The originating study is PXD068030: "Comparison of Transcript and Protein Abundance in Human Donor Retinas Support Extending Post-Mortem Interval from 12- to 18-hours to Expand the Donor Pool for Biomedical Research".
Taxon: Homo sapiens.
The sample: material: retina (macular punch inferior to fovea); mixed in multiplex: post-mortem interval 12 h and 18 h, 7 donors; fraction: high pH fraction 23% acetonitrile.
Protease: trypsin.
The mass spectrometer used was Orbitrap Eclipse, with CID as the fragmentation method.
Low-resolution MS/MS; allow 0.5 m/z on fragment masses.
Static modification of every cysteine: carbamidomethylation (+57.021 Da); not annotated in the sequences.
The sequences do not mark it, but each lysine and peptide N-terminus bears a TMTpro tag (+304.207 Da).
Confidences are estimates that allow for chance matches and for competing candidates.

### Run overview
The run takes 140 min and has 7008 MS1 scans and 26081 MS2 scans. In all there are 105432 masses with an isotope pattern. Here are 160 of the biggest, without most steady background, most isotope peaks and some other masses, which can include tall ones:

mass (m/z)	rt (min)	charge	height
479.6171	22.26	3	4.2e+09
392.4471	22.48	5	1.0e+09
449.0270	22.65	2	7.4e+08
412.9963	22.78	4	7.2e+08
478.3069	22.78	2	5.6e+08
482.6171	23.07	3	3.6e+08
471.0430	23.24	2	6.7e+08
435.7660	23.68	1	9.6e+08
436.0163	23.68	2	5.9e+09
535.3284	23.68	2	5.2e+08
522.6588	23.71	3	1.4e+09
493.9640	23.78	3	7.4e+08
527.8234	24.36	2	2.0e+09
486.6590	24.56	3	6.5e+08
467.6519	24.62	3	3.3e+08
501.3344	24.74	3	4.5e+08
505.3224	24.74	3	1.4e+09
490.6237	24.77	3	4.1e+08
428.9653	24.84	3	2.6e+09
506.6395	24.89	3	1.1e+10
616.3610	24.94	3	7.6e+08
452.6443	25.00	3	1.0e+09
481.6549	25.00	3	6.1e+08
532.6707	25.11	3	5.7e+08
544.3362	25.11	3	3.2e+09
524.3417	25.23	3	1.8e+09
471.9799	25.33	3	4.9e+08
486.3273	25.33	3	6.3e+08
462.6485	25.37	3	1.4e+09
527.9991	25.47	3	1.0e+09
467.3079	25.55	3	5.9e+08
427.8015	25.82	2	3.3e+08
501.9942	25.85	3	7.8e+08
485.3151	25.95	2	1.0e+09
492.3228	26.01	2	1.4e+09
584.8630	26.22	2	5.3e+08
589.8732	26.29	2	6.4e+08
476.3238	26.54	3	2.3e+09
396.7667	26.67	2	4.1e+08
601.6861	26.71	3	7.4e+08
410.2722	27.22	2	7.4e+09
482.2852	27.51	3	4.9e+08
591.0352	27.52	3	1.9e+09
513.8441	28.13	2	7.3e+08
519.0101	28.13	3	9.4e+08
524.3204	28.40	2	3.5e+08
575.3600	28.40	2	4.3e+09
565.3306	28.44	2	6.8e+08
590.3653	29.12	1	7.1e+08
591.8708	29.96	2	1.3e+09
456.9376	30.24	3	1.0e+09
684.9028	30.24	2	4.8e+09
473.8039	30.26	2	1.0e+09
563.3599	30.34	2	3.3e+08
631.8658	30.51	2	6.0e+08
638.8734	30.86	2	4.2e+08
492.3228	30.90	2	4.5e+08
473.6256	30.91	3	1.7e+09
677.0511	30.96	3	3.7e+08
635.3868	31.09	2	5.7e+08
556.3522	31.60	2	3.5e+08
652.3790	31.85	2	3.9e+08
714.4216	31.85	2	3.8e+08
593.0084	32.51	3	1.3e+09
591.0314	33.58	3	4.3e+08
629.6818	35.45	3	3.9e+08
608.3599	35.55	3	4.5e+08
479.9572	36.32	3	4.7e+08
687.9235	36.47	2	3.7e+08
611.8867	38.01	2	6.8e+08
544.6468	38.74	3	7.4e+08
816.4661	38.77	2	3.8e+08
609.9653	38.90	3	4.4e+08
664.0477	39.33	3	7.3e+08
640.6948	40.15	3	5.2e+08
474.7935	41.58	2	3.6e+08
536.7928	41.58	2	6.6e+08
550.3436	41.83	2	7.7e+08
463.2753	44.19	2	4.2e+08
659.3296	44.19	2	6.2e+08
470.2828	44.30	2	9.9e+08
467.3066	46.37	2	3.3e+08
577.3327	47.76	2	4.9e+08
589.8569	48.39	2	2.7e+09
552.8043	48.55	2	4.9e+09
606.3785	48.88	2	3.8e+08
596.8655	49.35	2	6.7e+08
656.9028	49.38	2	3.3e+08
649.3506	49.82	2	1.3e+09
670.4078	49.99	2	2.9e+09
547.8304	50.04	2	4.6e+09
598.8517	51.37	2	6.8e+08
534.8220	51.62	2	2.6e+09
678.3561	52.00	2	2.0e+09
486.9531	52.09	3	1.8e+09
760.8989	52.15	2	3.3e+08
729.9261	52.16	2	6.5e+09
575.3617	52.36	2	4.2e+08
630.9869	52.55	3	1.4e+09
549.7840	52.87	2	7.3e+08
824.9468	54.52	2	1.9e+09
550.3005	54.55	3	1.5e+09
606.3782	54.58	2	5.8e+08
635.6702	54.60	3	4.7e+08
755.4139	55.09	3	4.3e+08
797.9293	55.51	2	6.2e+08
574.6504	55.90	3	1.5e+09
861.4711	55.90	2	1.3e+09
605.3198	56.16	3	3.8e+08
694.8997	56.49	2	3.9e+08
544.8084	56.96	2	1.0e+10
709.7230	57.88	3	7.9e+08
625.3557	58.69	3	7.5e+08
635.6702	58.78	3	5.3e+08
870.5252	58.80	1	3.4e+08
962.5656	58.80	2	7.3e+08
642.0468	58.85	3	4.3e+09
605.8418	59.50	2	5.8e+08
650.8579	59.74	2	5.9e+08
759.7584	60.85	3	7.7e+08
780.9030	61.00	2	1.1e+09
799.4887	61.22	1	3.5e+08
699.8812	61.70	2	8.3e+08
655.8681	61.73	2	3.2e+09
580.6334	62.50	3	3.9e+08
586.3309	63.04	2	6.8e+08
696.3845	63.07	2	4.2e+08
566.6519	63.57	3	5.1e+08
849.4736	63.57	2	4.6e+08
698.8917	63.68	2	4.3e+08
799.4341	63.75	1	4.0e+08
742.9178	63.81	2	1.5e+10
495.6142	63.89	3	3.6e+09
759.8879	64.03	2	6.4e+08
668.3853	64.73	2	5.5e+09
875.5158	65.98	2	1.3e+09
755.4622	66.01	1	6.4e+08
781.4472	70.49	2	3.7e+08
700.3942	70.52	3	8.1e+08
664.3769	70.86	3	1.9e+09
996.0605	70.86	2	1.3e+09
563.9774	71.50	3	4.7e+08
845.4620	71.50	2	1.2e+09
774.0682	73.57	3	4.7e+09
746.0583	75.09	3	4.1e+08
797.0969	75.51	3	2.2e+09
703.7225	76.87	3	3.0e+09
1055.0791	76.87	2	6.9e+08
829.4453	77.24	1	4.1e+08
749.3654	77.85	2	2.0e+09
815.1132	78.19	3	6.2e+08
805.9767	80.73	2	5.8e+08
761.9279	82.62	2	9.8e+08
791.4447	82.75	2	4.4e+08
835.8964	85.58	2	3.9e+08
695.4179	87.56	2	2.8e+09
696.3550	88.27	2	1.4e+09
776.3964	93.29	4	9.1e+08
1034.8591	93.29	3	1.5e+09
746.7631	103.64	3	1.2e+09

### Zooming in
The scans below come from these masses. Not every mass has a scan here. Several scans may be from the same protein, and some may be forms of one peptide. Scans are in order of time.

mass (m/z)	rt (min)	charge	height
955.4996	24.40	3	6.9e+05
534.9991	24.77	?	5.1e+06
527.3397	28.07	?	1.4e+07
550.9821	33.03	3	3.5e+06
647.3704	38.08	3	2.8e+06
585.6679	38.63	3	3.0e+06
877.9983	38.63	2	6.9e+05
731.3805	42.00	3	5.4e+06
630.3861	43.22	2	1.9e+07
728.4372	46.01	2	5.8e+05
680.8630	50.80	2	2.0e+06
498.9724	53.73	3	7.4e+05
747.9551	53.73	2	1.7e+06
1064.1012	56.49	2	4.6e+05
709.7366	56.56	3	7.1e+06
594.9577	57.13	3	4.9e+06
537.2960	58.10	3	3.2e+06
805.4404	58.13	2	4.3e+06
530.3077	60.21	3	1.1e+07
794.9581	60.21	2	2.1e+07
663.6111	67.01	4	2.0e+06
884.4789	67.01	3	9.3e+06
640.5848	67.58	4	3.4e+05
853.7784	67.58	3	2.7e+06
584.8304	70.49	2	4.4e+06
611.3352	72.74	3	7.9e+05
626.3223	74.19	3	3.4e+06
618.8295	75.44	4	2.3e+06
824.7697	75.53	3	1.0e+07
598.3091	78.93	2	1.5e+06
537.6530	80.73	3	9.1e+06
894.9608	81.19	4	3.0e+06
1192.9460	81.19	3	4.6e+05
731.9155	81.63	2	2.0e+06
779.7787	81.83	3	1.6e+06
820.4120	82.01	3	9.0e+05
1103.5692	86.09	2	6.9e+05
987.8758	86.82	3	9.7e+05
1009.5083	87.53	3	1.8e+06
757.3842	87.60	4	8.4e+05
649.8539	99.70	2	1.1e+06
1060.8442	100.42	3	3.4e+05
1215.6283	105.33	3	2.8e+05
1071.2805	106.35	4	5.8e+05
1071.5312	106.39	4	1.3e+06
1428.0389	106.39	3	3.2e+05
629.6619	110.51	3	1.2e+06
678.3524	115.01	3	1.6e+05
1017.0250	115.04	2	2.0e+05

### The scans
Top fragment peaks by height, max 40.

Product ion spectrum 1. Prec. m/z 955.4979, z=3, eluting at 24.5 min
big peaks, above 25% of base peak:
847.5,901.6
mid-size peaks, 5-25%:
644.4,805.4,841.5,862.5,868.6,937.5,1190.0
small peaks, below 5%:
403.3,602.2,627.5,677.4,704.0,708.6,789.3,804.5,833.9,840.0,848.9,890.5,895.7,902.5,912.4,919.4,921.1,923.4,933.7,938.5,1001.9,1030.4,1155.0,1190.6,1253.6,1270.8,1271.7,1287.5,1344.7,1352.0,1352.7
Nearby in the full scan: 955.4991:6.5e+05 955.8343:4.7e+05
Sequence: not identified

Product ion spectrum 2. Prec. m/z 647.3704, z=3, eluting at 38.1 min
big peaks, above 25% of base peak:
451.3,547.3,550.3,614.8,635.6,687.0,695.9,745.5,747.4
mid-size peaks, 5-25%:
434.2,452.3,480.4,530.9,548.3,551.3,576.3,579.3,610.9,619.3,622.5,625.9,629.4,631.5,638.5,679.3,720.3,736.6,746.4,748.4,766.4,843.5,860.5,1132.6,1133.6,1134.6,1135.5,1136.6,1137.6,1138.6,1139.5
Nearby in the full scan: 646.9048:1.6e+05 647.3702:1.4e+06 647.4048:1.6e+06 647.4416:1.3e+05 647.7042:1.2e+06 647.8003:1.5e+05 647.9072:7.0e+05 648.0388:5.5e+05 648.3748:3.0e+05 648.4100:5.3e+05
Sequence: AVASSPAATNSEVK
Posterior probability: 90%
Ion assignments:
y1	451.3
y2	550.3
y3	679.3
y4	766.4
y9^2	610.9
b5	720.3
b8^2	480.4
b9^2	530.9
b11^2	631.5
b12^2	695.9
b13^2	745.5
y1-NH3	434.2
b11-H2O^2	622.5
b12-H2O^2	687.0
b13-H2O^2	736.6
y1 isotope	452.3
y2 isotope	551.3

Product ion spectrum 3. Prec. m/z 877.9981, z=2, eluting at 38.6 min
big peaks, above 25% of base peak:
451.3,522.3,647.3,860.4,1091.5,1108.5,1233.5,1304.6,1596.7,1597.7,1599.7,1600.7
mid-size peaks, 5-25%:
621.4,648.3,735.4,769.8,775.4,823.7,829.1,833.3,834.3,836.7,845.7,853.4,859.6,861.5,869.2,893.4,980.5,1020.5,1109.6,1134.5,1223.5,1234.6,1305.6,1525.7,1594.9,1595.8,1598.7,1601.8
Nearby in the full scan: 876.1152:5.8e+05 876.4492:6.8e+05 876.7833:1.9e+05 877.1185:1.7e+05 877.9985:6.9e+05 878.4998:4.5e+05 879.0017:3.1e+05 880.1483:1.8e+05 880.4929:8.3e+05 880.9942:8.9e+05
Sequence: NLDQSGTNVAK
Posterior probability: 99%
Ion assignments:
y1	451.3
y2	522.3
y3	621.4
y4	735.4
y6	893.4
y7	980.5
y8	1108.5
y9	1223.5
b3	647.3
b4	775.4
b7	1020.5
b8	1134.5
b9	1233.5
b10	1304.6
y8-NH3	1091.5
precursor-H2O^2	869.2
b3 isotope	648.3
y8 isotope	1109.6
b9 isotope	1234.6
b10 isotope	1305.6

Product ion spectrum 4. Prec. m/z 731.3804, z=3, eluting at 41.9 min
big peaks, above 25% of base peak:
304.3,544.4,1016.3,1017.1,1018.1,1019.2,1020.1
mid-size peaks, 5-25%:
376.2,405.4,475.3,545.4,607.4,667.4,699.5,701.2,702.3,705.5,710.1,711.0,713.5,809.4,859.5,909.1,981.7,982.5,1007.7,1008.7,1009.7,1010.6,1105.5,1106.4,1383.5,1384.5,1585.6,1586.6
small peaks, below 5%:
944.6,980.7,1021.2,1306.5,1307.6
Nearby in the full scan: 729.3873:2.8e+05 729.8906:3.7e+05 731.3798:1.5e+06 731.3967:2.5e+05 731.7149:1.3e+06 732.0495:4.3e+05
Sequence: AVGGICQDYDSDKR
Posterior probability: 99%
Ion assignments:
y2	607.4
y2^2	304.3
y4	809.4
y4^2	405.4
y12^2	859.5
y13^2	909.1
b1	376.2
b2	475.3
b5	702.3
b8	1105.5
b10	1383.5
b12	1585.6
b13^2	1009.7
b8-H2O^2 or y6^2	544.4
b8 isotope	1106.4
b10 isotope	1384.5
b12 isotope	1586.6

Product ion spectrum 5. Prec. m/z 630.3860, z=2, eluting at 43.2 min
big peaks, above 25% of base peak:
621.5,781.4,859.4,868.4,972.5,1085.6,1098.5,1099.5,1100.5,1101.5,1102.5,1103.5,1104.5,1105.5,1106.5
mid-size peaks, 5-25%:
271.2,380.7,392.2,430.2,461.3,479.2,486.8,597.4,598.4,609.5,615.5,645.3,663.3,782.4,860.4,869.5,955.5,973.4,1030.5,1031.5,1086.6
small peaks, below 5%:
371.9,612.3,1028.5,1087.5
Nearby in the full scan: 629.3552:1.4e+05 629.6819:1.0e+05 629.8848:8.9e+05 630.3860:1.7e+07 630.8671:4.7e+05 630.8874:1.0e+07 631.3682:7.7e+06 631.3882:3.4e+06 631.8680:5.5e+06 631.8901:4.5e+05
Sequence: SSPSPVILR
Posterior probability: 99%
Ion assignments:
y5	597.4
y7	781.4
y8	868.4
b1	392.2
b2	479.2
b4	663.3
b6	859.4
b7	972.5
b8	1085.6
y2-NH3	271.2
b2-H2O	461.3
b4-H2O	645.3
b7-NH3	955.5
precursor-H2O^2	621.5
y7 isotope	782.4
b6 isotope	860.4
y8 isotope	869.5
b7 isotope	973.4
b8 isotope	1086.6

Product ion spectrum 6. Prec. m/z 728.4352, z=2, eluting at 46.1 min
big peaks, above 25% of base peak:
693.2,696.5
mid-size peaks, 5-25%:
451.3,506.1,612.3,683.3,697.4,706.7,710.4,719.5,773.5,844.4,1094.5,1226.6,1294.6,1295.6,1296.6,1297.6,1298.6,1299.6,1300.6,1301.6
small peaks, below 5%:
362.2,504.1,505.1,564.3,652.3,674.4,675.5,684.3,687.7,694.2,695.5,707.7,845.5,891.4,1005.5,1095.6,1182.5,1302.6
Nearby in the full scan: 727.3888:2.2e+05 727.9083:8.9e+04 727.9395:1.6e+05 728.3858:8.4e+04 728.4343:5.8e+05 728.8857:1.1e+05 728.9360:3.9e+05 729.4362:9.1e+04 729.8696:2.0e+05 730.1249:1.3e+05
Sequence: GPTNVAPIINR
Posterior probability: 65%
Alternative assignments: another sequence or form, 35%
Ion assignments:
y5	612.3
y6	683.3
y10	1094.5
b1	362.2
b4	674.4
b5	773.5
b6	844.4
precursor-H2O^2	719.5
y6 isotope	684.3
b6 isotope	845.5
y10 isotope	1095.6

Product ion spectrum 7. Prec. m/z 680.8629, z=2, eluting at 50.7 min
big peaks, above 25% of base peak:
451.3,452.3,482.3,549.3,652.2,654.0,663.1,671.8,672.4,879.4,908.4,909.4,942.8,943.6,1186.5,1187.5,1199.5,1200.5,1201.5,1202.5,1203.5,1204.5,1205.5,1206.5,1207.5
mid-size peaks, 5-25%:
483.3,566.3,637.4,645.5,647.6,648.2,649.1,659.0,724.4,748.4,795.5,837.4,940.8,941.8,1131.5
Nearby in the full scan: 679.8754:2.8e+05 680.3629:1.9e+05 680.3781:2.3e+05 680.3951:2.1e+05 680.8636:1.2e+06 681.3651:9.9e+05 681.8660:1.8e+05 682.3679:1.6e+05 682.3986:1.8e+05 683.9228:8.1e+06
Sequence: FNASIAYDR
Posterior probability: 99%
Ion assignments:
y7	795.5
y8	909.4
b1	452.3
b2	566.3
b5	837.4
b6	908.4
b8	1186.5
b2-NH3	549.3
b3 or y5	637.4
y6 or b4	724.4
precursor-H2O^2	671.8
b8 isotope	1187.5

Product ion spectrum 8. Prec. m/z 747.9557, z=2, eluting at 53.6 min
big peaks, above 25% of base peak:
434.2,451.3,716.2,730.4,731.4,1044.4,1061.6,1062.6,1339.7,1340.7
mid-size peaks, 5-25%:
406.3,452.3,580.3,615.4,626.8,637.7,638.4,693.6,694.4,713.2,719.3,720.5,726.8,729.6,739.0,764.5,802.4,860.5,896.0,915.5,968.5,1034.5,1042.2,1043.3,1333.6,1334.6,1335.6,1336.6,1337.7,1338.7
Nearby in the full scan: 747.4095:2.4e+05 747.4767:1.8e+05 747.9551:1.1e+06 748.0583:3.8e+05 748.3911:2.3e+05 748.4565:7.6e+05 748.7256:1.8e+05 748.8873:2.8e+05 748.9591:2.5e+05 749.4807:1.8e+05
Sequence: EPSIALEK
Posterior probability: 98%
Ion assignments:
y1	451.3
y2	580.3
y3	693.6
y4	764.5
y7	1061.6
b1	434.2
b4	731.4
b5	802.4
b6	915.5
y5-NH3	860.5
a1	406.3
precursor-H2O^2	739.0
y1 isotope	452.3
y7 isotope	1062.6

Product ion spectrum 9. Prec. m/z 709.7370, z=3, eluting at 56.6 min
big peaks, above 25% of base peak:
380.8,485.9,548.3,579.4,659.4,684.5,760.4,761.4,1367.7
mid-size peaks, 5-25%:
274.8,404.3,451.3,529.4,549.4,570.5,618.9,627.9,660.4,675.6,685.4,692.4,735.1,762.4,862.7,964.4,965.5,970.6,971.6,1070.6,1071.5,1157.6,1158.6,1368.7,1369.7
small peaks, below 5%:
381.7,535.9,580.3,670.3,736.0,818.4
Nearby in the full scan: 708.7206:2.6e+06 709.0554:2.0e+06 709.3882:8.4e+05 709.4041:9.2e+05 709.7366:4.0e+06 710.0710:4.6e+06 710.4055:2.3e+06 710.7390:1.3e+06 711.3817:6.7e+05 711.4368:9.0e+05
Sequence: VPSAPGQESPIPDPK
Posterior probability: 99%
Ion assignments:
y1	451.3
y2	548.3
y2^2	274.8
y4	760.4
y4^2	380.8
y6	970.6
y6^2	485.9
y7^2	529.4
y11^2	735.1
y14^2	862.7
b1	404.3
b4	659.4
b8	1070.6
b8^2	535.9
b9	1157.6
b9^2	579.4
b10^2	627.9
b11	1367.7
b11^2	684.5
b10-H2O^2	618.9
b11-H2O^2	675.6
y2 isotope	549.4
b4 isotope	660.4
y4 isotope	761.4
y6 isotope	971.6
b8 isotope	1071.5
b9 isotope	1158.6
b11 isotope	1368.7

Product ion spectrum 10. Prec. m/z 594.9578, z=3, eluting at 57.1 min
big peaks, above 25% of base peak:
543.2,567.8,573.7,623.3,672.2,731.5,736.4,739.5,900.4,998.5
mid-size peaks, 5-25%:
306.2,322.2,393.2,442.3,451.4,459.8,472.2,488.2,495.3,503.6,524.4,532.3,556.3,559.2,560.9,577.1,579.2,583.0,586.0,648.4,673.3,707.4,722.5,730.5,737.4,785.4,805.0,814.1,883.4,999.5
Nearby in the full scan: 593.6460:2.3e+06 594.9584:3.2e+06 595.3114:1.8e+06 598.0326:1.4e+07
Sequence: ASCLFDIEACHR
Posterior probability: 99%
Ion assignments:
y3	472.2
y4	543.2
y5	672.2
y6	785.4
y6^2	393.2
y7	900.4
y8^2	524.4
b3	623.3
b5	883.4
b6	998.5
b7^2	556.3
b11^2	805.0
b4 or b10^2	736.4
y5 isotope	673.3
b6 isotope	999.5

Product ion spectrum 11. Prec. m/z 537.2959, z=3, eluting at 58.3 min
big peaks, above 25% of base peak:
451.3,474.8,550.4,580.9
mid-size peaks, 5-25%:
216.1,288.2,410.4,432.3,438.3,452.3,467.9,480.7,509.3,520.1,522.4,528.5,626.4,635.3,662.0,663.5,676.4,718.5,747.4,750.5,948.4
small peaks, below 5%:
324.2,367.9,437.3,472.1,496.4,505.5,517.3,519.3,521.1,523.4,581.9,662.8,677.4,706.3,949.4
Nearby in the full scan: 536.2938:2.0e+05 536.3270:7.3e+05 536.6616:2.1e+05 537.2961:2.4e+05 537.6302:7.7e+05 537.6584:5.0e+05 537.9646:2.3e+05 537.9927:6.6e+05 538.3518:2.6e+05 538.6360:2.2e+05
Sequence: AVCVEAGM(ox)IALR
Posterior probability: 90%
Ion assignments:
y2	288.2
y6	676.4
y7	747.4
b3	635.3
b5^2	432.3
b6^2	467.9
b7^2	496.4
b9^2	626.4
b10^2	662.0
b11^2	718.5
y6 isotope	677.4

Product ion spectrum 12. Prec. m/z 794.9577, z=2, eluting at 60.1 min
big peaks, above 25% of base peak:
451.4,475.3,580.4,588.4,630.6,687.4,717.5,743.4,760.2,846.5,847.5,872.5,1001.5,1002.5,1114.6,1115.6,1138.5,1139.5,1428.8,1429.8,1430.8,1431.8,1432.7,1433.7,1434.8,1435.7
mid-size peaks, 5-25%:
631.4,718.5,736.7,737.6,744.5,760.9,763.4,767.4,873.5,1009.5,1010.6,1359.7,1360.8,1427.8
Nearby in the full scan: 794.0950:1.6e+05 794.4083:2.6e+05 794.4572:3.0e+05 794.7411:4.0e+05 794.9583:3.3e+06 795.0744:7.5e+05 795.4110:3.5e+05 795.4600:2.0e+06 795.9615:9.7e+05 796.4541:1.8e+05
Sequence: GILEEYEK
Posterior probability: 99%
Ion assignments:
y1	451.4
y2	580.4
y3	743.4
y4	872.5
y5	1001.5
y6	1114.6
b2	475.3
b3	588.4
b4	717.5
b5	846.5
b6	1009.5
b7	1138.5
b4 isotope	718.5
y3 isotope	744.5
b5 isotope	847.5

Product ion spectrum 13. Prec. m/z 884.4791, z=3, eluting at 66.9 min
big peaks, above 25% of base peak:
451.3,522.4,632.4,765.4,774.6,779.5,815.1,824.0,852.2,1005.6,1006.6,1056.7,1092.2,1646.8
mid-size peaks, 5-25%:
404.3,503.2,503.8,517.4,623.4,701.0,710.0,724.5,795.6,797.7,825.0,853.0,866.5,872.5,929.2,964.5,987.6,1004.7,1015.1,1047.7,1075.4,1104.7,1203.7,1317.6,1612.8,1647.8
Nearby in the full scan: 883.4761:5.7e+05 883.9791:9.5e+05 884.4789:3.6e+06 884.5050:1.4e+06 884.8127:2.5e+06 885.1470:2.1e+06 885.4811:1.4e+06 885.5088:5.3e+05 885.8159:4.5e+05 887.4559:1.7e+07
Sequence: AMDPQDLQNTEVPIATTAK
Posterior probability: 99%
Ion assignments:
y1	451.3
y2	522.4
y3	623.4
y4	724.5
y5	795.6
y7	1005.6
y7^2	503.2
y8	1104.7
b7	1075.4
b8	1203.7
b9	1317.6
b10^2	710.0
b11^2	774.6
b12	1646.8
b12^2	824.0
b13^2	872.5
b14^2	929.2
b15^2	964.5
b16^2	1015.1
y7-H2O	987.6
b10-H2O^2	701.0
b11-H2O^2	765.4
b12-H2O^2	815.1
b17-H2O^2	1056.7
b18-H2O^2	1092.2
y7 isotope	1006.6
b12 isotope	1647.8

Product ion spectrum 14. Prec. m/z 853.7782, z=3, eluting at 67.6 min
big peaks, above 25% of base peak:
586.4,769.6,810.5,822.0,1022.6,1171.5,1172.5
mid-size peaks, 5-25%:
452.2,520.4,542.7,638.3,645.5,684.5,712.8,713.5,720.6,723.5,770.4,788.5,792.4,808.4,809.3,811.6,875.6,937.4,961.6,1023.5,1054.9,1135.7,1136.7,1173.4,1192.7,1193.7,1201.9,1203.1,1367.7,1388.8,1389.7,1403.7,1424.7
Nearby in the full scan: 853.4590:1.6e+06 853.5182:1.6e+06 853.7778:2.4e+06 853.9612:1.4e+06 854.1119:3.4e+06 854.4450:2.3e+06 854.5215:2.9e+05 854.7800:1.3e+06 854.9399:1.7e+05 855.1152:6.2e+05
Sequence: AVTFSPDLGPVPHEGLGEYNR
Posterior probability: 99%
Ion assignments:
y3	452.2
y5	638.3
y7	808.4
y8	937.4
y10	1171.5
y10^2	586.4
y12	1367.7
y12^2	684.5
y13	1424.7
y13^2	712.8
y14^2	769.6
y16^2	875.6
b4	723.5
b5	810.5
b7	1022.6
b8	1135.7
b9	1192.7
b10^2	645.5
b11	1388.8
b16^2	961.6
b18^2	1054.9
b5-H2O	792.4
y7 isotope	809.3
b5 isotope	811.6
b7 isotope	1023.5
b8 isotope	1136.7
y10 isotope	1172.5
b9 isotope	1193.7
b11 isotope	1389.7

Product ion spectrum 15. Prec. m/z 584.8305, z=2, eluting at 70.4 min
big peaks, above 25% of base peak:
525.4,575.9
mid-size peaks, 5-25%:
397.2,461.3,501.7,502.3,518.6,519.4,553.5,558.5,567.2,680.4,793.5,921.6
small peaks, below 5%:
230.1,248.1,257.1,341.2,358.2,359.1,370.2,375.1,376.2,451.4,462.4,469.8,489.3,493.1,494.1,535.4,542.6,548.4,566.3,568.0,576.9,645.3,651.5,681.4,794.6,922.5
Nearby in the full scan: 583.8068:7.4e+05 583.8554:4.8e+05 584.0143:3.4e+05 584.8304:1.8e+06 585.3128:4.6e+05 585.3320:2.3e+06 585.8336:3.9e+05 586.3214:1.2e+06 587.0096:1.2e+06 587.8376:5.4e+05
Sequence: none found

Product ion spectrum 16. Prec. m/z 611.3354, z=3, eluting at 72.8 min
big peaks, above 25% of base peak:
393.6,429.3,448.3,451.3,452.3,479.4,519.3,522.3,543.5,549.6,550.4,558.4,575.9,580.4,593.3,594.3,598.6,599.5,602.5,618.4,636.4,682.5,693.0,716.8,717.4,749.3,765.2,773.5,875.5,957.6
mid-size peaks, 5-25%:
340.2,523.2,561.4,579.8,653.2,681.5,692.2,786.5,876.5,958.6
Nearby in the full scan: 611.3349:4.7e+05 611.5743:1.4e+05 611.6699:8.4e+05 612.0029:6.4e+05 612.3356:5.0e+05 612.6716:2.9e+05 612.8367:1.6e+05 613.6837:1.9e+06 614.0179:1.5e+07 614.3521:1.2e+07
Sequence: ESPVSAPLEGLICR
Posterior probability: 90%
Ion assignments:
y3	448.3
y4	561.4
y8	957.6
y8^2	479.4
y10^2	558.4
b4	717.4
b6	875.5
b8^2	543.5
b10^2	636.4
b11^2	693.0
b12^2	749.3
b5-H2O	786.5
y5 or b3	618.4
b6 isotope	876.5
y8 isotope	958.6

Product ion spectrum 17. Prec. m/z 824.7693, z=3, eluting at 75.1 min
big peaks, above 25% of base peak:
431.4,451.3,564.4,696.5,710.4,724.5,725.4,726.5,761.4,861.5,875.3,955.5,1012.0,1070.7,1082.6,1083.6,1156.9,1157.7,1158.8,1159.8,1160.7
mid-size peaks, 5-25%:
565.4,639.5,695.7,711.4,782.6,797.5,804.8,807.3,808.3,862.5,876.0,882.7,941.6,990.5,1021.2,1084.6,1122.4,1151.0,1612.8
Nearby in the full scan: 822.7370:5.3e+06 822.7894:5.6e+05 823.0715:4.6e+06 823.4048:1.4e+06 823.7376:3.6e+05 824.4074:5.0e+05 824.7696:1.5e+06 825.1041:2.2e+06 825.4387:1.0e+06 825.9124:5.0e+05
Sequence: EYLLSGDISEAEHCLK
Posterior probability: 99%
Ion assignments:
y1	451.3
y2	564.4
y3	724.5
y4	861.5
y4^2	431.4
y5	990.5
y8^2	639.5
y9^2	695.7
b3	710.4
b7	1082.6
b13^2	875.3
b12-H2O^2	797.5
y2 isotope	565.4
b3 isotope	711.4
y3 isotope	725.4
y4 isotope	862.5

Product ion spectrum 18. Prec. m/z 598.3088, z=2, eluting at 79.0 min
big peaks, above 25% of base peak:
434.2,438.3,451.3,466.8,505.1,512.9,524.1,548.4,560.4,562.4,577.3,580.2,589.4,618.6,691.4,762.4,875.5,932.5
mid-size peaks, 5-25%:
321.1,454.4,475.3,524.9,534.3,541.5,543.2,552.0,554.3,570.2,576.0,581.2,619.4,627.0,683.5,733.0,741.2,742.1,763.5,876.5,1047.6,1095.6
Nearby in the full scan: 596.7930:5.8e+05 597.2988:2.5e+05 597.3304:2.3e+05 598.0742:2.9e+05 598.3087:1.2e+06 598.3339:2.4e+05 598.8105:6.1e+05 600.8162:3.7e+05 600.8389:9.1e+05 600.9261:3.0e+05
Sequence: EWAALGNM
Posterior probability: 99%
Ion assignments:
y3	321.1
b3	691.4
b5	875.5
b6	932.5
y4 or b1	434.2
y7 or b4	762.4
precursor-H2O^2	589.4
b5 isotope	876.5

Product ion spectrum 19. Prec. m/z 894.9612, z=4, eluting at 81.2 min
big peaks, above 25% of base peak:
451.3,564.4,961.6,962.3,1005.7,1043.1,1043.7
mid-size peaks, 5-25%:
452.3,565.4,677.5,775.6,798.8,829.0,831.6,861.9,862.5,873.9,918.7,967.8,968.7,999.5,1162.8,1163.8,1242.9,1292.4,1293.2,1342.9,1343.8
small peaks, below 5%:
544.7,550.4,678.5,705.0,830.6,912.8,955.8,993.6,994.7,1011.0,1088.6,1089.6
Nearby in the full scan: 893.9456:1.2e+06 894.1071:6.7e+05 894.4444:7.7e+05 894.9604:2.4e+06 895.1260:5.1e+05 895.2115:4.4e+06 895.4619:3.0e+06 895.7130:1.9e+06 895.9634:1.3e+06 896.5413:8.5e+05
Sequence: PSWADQVEEEGEDDKCVTSELLK
Posterior probability: 90%
Ion assignments:
y1	451.3
y2	564.4
y3	677.5
y6	994.7
y16^3	830.6
b7	1088.6
b12^2	831.6
b15^2	1162.8
b16^2	1242.9
b17^2	1292.4
b18^2	1342.9
y20-H2O^3	962.3
a6	961.6
y1 isotope	452.3
y2 isotope	565.4
y3 isotope	678.5
b7 isotope	1089.6

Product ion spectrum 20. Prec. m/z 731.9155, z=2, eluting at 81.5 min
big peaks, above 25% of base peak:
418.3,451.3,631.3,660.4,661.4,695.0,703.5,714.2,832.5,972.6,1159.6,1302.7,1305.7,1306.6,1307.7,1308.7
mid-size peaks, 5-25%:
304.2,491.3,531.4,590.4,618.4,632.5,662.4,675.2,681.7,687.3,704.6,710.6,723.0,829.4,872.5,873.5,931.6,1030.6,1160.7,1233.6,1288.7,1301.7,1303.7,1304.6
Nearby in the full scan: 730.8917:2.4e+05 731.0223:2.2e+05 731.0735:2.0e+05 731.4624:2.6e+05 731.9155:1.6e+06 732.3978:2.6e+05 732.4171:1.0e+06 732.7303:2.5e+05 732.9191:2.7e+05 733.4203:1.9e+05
Sequence: WVLEVVEER
Posterior probability: 99%
Ion assignments:
y2	304.2
y5	631.3
y7	873.5
y8	972.6
b1	491.3
b2	590.4
b3	703.5
b4	832.5
b5	931.6
b6	1030.6
b7	1159.6
b8	1288.7
precursor-H2O^2	723.0
y5 isotope	632.5
b3 isotope	704.6
b7 isotope	1160.7

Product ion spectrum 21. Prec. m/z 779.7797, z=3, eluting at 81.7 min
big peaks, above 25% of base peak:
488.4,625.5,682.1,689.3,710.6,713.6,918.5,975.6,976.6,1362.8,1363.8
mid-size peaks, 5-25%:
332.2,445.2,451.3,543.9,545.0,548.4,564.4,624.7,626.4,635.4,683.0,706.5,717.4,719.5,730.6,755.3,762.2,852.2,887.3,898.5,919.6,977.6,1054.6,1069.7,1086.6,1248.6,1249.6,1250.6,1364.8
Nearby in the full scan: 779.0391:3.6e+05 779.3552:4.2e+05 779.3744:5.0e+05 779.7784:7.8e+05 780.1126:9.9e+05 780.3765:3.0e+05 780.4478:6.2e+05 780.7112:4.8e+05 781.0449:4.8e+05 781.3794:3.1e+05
Sequence: EIEEIPAYLPN(deam)GAALK
Posterior probability: 95%
Ion assignments:
y1	451.3
y2	564.4
y3	635.4
y4	706.5
y7	975.6
y7^2	488.4
y11^2	710.6
b5	918.5
b7	1086.6
b7^2	543.9
b8^2	625.5
b9	1362.8
b9^2	682.1
b10^2	730.6
b13^2	852.2
b5 isotope	919.6
y7 isotope	976.6
b9 isotope	1363.8

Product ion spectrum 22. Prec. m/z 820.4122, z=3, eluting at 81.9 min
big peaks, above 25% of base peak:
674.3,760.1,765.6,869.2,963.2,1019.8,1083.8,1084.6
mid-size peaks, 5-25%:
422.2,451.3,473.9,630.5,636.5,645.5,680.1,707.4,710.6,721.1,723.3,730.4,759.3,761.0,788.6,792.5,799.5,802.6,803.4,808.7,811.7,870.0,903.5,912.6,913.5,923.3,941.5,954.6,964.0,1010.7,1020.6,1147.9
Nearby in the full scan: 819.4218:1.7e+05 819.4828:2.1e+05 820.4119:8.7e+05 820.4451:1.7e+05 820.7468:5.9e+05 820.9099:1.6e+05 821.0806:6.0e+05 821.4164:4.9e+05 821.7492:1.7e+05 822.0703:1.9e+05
Sequence: QRFPLGGDDEVMSSTLQQF
Posterior probability: 99%
Ion assignments:
y3	422.2
y5	636.5
y6	723.3
y8	941.5
b5^2	473.9
b10^2	710.6
b11^2	760.1
b13^2	869.2
b14^2	912.6
b15^2	963.2
b16^2	1019.8
b17^2	1083.8
y7-H2O	792.5
b14-H2O^2	903.5
b16-H2O^2	1010.7

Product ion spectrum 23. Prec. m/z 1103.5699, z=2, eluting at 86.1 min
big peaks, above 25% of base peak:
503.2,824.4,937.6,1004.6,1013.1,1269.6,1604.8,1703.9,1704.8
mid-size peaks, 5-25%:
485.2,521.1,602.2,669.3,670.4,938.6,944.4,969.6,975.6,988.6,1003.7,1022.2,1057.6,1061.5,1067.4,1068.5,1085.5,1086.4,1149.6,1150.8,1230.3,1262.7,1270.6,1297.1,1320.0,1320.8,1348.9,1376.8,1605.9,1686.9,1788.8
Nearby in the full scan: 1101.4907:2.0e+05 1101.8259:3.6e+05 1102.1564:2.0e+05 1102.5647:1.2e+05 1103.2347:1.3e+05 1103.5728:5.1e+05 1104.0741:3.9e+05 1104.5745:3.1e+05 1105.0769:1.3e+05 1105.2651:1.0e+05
Sequence: IYNEIPDINLDVPHSY
Posterior probability: 99%
Ion assignments:
y4	503.2
y5	602.2
y8	944.4
y9	1057.6
y11	1269.6
y15	1788.8
b4	824.4
b5	937.6
b7	1149.6
b8	1262.7
b9	1376.8
b11	1604.8
b12	1703.9
b14^2	969.6
b15^2	1013.1
y4-H2O	485.2
b12-NH3	1686.9
b5 isotope	938.6
b7 isotope	1150.8
y11 isotope	1270.6
b11 isotope	1605.9
b12 isotope	1704.8

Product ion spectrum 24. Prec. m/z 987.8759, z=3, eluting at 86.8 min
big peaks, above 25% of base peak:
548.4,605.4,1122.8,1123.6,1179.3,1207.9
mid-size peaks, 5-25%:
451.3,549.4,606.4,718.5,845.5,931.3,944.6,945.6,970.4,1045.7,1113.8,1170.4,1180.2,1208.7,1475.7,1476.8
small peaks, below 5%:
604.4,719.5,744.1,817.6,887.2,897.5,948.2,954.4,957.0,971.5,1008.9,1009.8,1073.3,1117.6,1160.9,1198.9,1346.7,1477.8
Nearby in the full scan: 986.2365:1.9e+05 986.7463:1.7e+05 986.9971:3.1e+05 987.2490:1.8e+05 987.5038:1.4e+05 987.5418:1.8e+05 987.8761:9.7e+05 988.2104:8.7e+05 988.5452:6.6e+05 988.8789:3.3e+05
Sequence: AQVEIVTDGEEPAEMIQVLGPK
Posterior probability: 99%
Ion assignments:
y1	451.3
y2	548.4
y3	605.4
y4	718.5
y5	817.6
y11^2	744.1
b5	845.5
b6	944.6
b7	1045.7
b10	1346.7
b11	1475.7
b14^2	887.2
b16^2	1008.9
b17^2	1073.3
b18^2	1122.8
b19^2	1179.3
b20^2	1207.9
b18-H2O^2	1113.8
y2 isotope	549.4
y3 isotope	606.4
y4 isotope	719.5
b11 isotope	1476.8

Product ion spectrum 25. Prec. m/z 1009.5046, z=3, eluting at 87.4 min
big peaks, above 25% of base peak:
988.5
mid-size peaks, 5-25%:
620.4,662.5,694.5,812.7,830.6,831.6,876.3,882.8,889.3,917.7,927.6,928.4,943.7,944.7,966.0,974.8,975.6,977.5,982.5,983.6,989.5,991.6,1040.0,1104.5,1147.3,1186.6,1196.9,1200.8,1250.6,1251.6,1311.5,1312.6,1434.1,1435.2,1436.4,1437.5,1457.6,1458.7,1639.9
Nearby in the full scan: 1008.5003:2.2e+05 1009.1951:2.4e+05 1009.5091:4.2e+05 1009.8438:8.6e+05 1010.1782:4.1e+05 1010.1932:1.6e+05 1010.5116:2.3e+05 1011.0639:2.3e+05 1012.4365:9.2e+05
Sequence: TLTPIIQEYFEHGDTNEVAEM(ox)LR
Posterior probability: 99%
Ion assignments:
y8	977.5
y11	1250.6
y12^2	694.5
y22^2	1311.5
b3	620.4
b5	830.6
b6	943.7
b8	1200.8
b11	1639.9
b12^2	889.3
b13^2	917.7
b17^2	1147.3
b18^2	1196.9
b5-H2O	812.7
b14-H2O^2	966.0
b5 isotope	831.6
b6 isotope	944.7
y11 isotope	1251.6

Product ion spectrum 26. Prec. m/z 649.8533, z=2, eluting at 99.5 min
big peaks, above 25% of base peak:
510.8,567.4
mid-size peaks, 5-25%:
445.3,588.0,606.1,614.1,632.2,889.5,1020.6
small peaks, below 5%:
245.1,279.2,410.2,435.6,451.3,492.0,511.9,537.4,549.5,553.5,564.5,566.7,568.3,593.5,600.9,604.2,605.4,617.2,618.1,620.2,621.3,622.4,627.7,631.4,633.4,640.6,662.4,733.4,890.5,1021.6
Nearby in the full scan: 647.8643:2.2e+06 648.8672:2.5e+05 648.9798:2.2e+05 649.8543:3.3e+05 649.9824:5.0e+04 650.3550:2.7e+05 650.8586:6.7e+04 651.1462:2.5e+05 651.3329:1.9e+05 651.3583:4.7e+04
Sequence: DELAGVMIF
Posterior probability: 85%
Alternative assignments: another sequence or form, 15%
Ion assignments:
y2	279.2
y3	410.2
b4	733.4
b6	889.5
b7	1020.6
b6 isotope	890.5
b7 isotope	1021.6

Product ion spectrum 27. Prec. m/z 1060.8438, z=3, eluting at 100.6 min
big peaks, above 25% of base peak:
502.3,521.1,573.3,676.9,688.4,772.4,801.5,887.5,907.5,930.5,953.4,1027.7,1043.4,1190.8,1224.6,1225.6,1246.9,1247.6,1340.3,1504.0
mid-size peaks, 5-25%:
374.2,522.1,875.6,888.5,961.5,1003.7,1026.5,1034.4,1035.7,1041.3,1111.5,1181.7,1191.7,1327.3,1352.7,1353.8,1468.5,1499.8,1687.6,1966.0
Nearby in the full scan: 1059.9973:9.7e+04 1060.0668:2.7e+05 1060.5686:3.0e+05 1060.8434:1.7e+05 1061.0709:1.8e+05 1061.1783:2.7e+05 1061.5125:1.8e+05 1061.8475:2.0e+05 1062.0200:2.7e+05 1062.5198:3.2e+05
Sequence: EICEAFGLGAFYEETTQELDAQQAR
Posterior probability: 90%
Ion assignments:
y3	374.2
y4	502.3
y5	573.3
y6	688.4
y7	801.5
y8	930.5
y18^2	1035.7
b5	907.5
b7	1111.5
b8	1224.6
b10	1352.7
b10^2	676.9
b11	1499.8
b18^2	1190.8
b19^2	1246.9
b21^2	1340.3
b23^2	1468.5
b24^2	1504.0
b13-H2O^2	887.5
b18-H2O^2	1181.7
y18-H2O^2 or a6	1026.5
b8 isotope	1225.6
b10 isotope	1353.8

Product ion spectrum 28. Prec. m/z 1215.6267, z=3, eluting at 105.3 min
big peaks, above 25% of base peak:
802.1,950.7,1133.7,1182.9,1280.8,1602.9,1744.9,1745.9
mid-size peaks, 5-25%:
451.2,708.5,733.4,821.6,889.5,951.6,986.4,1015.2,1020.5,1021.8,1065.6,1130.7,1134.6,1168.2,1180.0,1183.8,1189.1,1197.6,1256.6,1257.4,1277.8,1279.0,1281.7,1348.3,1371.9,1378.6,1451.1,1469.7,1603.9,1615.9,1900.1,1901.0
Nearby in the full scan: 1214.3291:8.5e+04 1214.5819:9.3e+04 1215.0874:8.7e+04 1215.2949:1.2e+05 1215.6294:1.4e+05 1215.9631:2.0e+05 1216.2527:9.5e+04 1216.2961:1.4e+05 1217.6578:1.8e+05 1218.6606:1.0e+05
Sequence: DELAGVMIFSTM(ox)EPEAPDLDLVEIEQK picked at isotope +1
Posterior probability: 98%
Ion assignments:
y1	451.2
y3	708.5
y4	821.6
y8	1277.8
y11	1602.9
y11^2	802.1
y14	1900.1
y15^2	1015.2
y18^2	1182.9
y19^2	1256.6
y21^2	1378.6
b4	733.4
b6	889.5
b7	1020.5
b8	1133.7
b9	1280.8
b12	1615.9
b13	1744.9
b15^2	986.4
b16^2	1021.8
y5 or y14^2	950.7
b8 isotope	1134.6
b9 isotope	1281.7
y11 isotope	1603.9
b13 isotope	1745.9
y14 isotope	1901.0

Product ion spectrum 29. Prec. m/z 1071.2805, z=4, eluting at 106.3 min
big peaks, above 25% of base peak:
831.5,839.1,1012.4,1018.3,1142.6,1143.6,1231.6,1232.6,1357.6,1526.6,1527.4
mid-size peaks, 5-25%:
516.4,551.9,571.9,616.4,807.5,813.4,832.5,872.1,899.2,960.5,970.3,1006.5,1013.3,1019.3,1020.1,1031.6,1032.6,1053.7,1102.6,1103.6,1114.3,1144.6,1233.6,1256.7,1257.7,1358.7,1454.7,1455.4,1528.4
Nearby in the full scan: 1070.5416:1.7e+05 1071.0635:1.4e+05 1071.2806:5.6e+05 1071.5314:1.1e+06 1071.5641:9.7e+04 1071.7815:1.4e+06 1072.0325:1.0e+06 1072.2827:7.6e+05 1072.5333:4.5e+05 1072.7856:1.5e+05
Sequence: VMYDFAAEPGNNELTVNEGEIITITNPDVGGGWLEGR
Posterior probability: 90%
Ion assignments:
y8	831.5
y11	1142.6
y11^2	571.9
y12	1256.7
y13	1357.6
y21^2	1114.3
y29^2	1526.6
b4	813.4
b5	960.5
b6	1031.6
b6^2	516.4
b7	1102.6
b7^2	551.9
b8	1231.6
b8^2	616.4
b12^2	807.5
b13^2	872.1
y8 isotope	832.5
b6 isotope	1032.6
b7 isotope	1103.6
y11 isotope	1143.6
b8 isotope	1232.6
y12 isotope	1257.7
y13 isotope	1358.7

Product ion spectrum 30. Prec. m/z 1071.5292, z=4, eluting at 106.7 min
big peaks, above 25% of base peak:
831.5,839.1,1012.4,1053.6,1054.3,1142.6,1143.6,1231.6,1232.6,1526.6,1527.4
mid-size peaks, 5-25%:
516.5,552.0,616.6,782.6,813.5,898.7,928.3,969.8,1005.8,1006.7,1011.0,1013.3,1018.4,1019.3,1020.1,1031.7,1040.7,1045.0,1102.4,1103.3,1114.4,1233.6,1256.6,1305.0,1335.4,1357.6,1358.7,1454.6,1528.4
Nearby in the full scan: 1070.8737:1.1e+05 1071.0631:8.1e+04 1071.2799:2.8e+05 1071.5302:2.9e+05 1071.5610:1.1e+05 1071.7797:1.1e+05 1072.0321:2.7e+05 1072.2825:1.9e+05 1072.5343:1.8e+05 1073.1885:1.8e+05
Sequence: VMYDFAAEPGNNELTVNEGEIITITNPDVGGGWLEGR picked at isotope +1
Posterior probability: 75%
Alternative assignments: VMYDFAAEPGNNELTVN(deam)EGEIITITNPDVGGGWLEGR, 5%; another sequence or form, 20%
Ion assignments (first sequence):
y8	831.5
y11	1142.6
y12	1256.6
y13	1357.6
y21^2	1114.4
y25^2	1335.4
y29^2	1526.6
b4	813.5
b6	1031.7
b6^2	516.5
b7^2	552.0
b8	1231.6
y11 isotope	1143.6
b8 isotope	1232.6
y13 isotope	1358.7

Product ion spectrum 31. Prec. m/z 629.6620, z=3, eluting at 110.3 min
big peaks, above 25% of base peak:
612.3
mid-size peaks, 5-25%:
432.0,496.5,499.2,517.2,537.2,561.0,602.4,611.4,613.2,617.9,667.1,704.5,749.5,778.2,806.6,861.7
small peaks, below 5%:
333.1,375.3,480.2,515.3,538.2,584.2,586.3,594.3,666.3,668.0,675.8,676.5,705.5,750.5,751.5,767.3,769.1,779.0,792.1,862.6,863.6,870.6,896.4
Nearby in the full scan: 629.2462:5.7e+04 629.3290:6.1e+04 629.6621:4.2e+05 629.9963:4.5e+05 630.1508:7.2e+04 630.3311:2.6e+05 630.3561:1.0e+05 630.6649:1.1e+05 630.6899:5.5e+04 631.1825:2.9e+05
Sequence: LLFAIEETEGFGQE
Posterior probability: 90%
Ion assignments:
y3	333.1
y4	480.2
y5	537.2
y6	666.3
y7	767.3
y8	896.4
b4	749.5
b8^2	611.4
b10^2	704.5
b11^2	778.2
b8-H2O^2	602.4
b9-H2O^2	667.1
y5 isotope	538.2
b4 isotope	750.5

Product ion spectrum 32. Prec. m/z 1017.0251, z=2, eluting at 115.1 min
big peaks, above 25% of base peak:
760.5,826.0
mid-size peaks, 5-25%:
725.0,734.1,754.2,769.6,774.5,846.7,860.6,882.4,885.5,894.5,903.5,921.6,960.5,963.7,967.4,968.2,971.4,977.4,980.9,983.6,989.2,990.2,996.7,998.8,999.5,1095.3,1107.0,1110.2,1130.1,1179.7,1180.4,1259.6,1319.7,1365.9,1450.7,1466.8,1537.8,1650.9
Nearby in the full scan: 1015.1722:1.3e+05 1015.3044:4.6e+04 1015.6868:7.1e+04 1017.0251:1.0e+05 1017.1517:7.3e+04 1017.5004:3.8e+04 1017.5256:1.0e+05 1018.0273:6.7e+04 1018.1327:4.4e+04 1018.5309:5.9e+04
Sequence: SLLGVFEEDATAISNY
Posterior probability: 99%
Ion assignments:
y11	1259.6
b5	774.5
b6	921.6
b8	1179.7
b10	1365.9
b11	1466.8
b12	1537.8
b13	1650.9
b6-H2O	903.5

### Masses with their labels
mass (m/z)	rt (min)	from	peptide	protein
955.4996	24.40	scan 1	unknown	-
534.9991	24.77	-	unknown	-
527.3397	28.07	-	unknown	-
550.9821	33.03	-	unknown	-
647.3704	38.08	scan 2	AVASSPAATNSEVK	CAMSAP3
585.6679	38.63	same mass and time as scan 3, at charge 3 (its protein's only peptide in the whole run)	NLDQSGTNVAK	APOL2 (rests on one peptide)
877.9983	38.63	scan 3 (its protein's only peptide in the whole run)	NLDQSGTNVAK	APOL2 (rests on one peptide)
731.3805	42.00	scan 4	AVGGICQDYDSDKR	CPNE6
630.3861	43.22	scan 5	SSPSPVILR	RGS9
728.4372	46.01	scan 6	GPTNVAPIINR (uncertain)	CPNE6, if the peptide is right
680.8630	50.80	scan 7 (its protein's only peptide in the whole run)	FNASIAYDR	ASL (rests on one peptide)
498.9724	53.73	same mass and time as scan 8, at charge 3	EPSIALEK	TBC1D13
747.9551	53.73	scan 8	EPSIALEK	TBC1D13
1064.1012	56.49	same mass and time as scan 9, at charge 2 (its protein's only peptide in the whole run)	VPSAPGQESPIPDPK	MAP1A (rests on one peptide)
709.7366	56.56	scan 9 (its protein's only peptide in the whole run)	VPSAPGQESPIPDPK	MAP1A (rests on one peptide)
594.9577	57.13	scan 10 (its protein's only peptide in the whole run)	ASCLFDIEACHR	PDZD8 (rests on one peptide)
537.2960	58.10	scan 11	AVCVEAGM(ox)IALR	PSMC3
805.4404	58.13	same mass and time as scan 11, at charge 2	AVCVEAGM(ox)IALR	PSMC3
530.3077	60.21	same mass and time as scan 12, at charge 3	GILEEYEK	RGS9
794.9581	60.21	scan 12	GILEEYEK	RGS9
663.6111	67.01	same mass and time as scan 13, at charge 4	AMDPQDLQNTEVPIATTAK	RAB3GAP2
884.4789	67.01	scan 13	AMDPQDLQNTEVPIATTAK	RAB3GAP2
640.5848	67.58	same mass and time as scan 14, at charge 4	AVTFSPDLGPVPHEGLGEYNR	CAMSAP3
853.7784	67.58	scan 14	AVTFSPDLGPVPHEGLGEYNR	CAMSAP3
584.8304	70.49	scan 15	unknown	-
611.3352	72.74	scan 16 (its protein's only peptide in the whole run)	ESPVSAPLEGLICR	NCOR1 (rests on one peptide)
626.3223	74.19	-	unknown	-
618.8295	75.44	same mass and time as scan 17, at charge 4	EYLLSGDISEAEHCLK	PDCD4
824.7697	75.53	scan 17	EYLLSGDISEAEHCLK	PDCD4
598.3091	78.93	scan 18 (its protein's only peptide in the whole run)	EWAALGNM	ACBD3 (rests on one peptide)
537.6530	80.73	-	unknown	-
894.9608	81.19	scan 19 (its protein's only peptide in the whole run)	PSWADQVEEEGEDDKCVTSELLK	EIF3G (rests on one peptide)
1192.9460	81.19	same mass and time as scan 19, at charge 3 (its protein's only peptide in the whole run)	PSWADQVEEEGEDDKCVTSELLK	EIF3G (rests on one peptide)
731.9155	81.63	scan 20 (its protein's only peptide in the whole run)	WVLEVVEER	MAST1 (rests on one peptide)
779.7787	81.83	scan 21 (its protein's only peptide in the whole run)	EIEEIPAYLPN(deam)GAALK	KDM5B (rests on one peptide)
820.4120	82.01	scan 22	QRFPLGGDDEVMSSTLQQF	APPL1
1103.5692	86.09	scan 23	IYNEIPDINLDVPHSY	PDCD4
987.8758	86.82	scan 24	AQVEIVTDGEEPAEMIQVLGPK	CAPG
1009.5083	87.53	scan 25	TLTPIIQEYFEHGDTNEVAEM(ox)LR	PDCD4
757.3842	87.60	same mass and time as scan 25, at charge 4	TLTPIIQEYFEHGDTNEVAEM(ox)LR	PDCD4
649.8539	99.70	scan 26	DELAGVMIF	SNX9
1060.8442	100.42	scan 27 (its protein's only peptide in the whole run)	EICEAFGLGAFYEETTQELDAQQAR	DUS2 (rests on one peptide)
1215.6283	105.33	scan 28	DELAGVMIFSTM(ox)EPEAPDLDLVEIEQK picked at isotope +1	SNX9
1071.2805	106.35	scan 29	VMYDFAAEPGNNELTVNEGEIITITNPDVGGGWLEGR	SNX9
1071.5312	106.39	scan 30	VMYDFAAEPGNNELTVNEGEIITITNPDVGGGWLEGR picked at isotope +1 (modification uncertain)	SNX9
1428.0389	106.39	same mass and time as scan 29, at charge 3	VMYDFAAEPGNNELTVNEGEIITITNPDVGGGWLEGR	SNX9
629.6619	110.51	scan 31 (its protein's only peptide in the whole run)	LLFAIEETEGFGQE	ITCH (or a close relative) (rests on one peptide)
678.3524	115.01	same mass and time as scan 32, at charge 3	SLLGVFEEDATAISNY	APPL1
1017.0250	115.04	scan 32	SLLGVFEEDATAISNY	APPL1

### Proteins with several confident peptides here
- Scans 2 and 14: 2 peptides of Calmodulin-regulated spectrin-associated protein 3 (CAMSAP3, Q9P1Y5). These scans cover residues 550-563 and 681-701 of its 1249 residues.
- Scans 5 and 12: 2 peptides of Regulator of G-protein signaling 9 (RGS9, O75916). These scans cover residues 134-141 and 442-450 of its 674 residues.
- Scans 17, 23 and 25: 3 peptides of Programmed cell death protein 4 (PDCD4, Q53EL6). These scans cover residues 167-189, 337-352 and 408-423 of its 469 residues.
- Scans 22 and 32: 2 peptides of DCC-interacting protein 13-alpha (APPL1, Q9UKG1). These scans cover residues 21-36 and 71-89 of its 709 residues.
- Scans 26, 28, 29 and 30: 3 peptides of Sorting nexin-9 (SNX9, Q9Y5X1). These scans cover residues 7-43 and 372-398 of its 595 residues.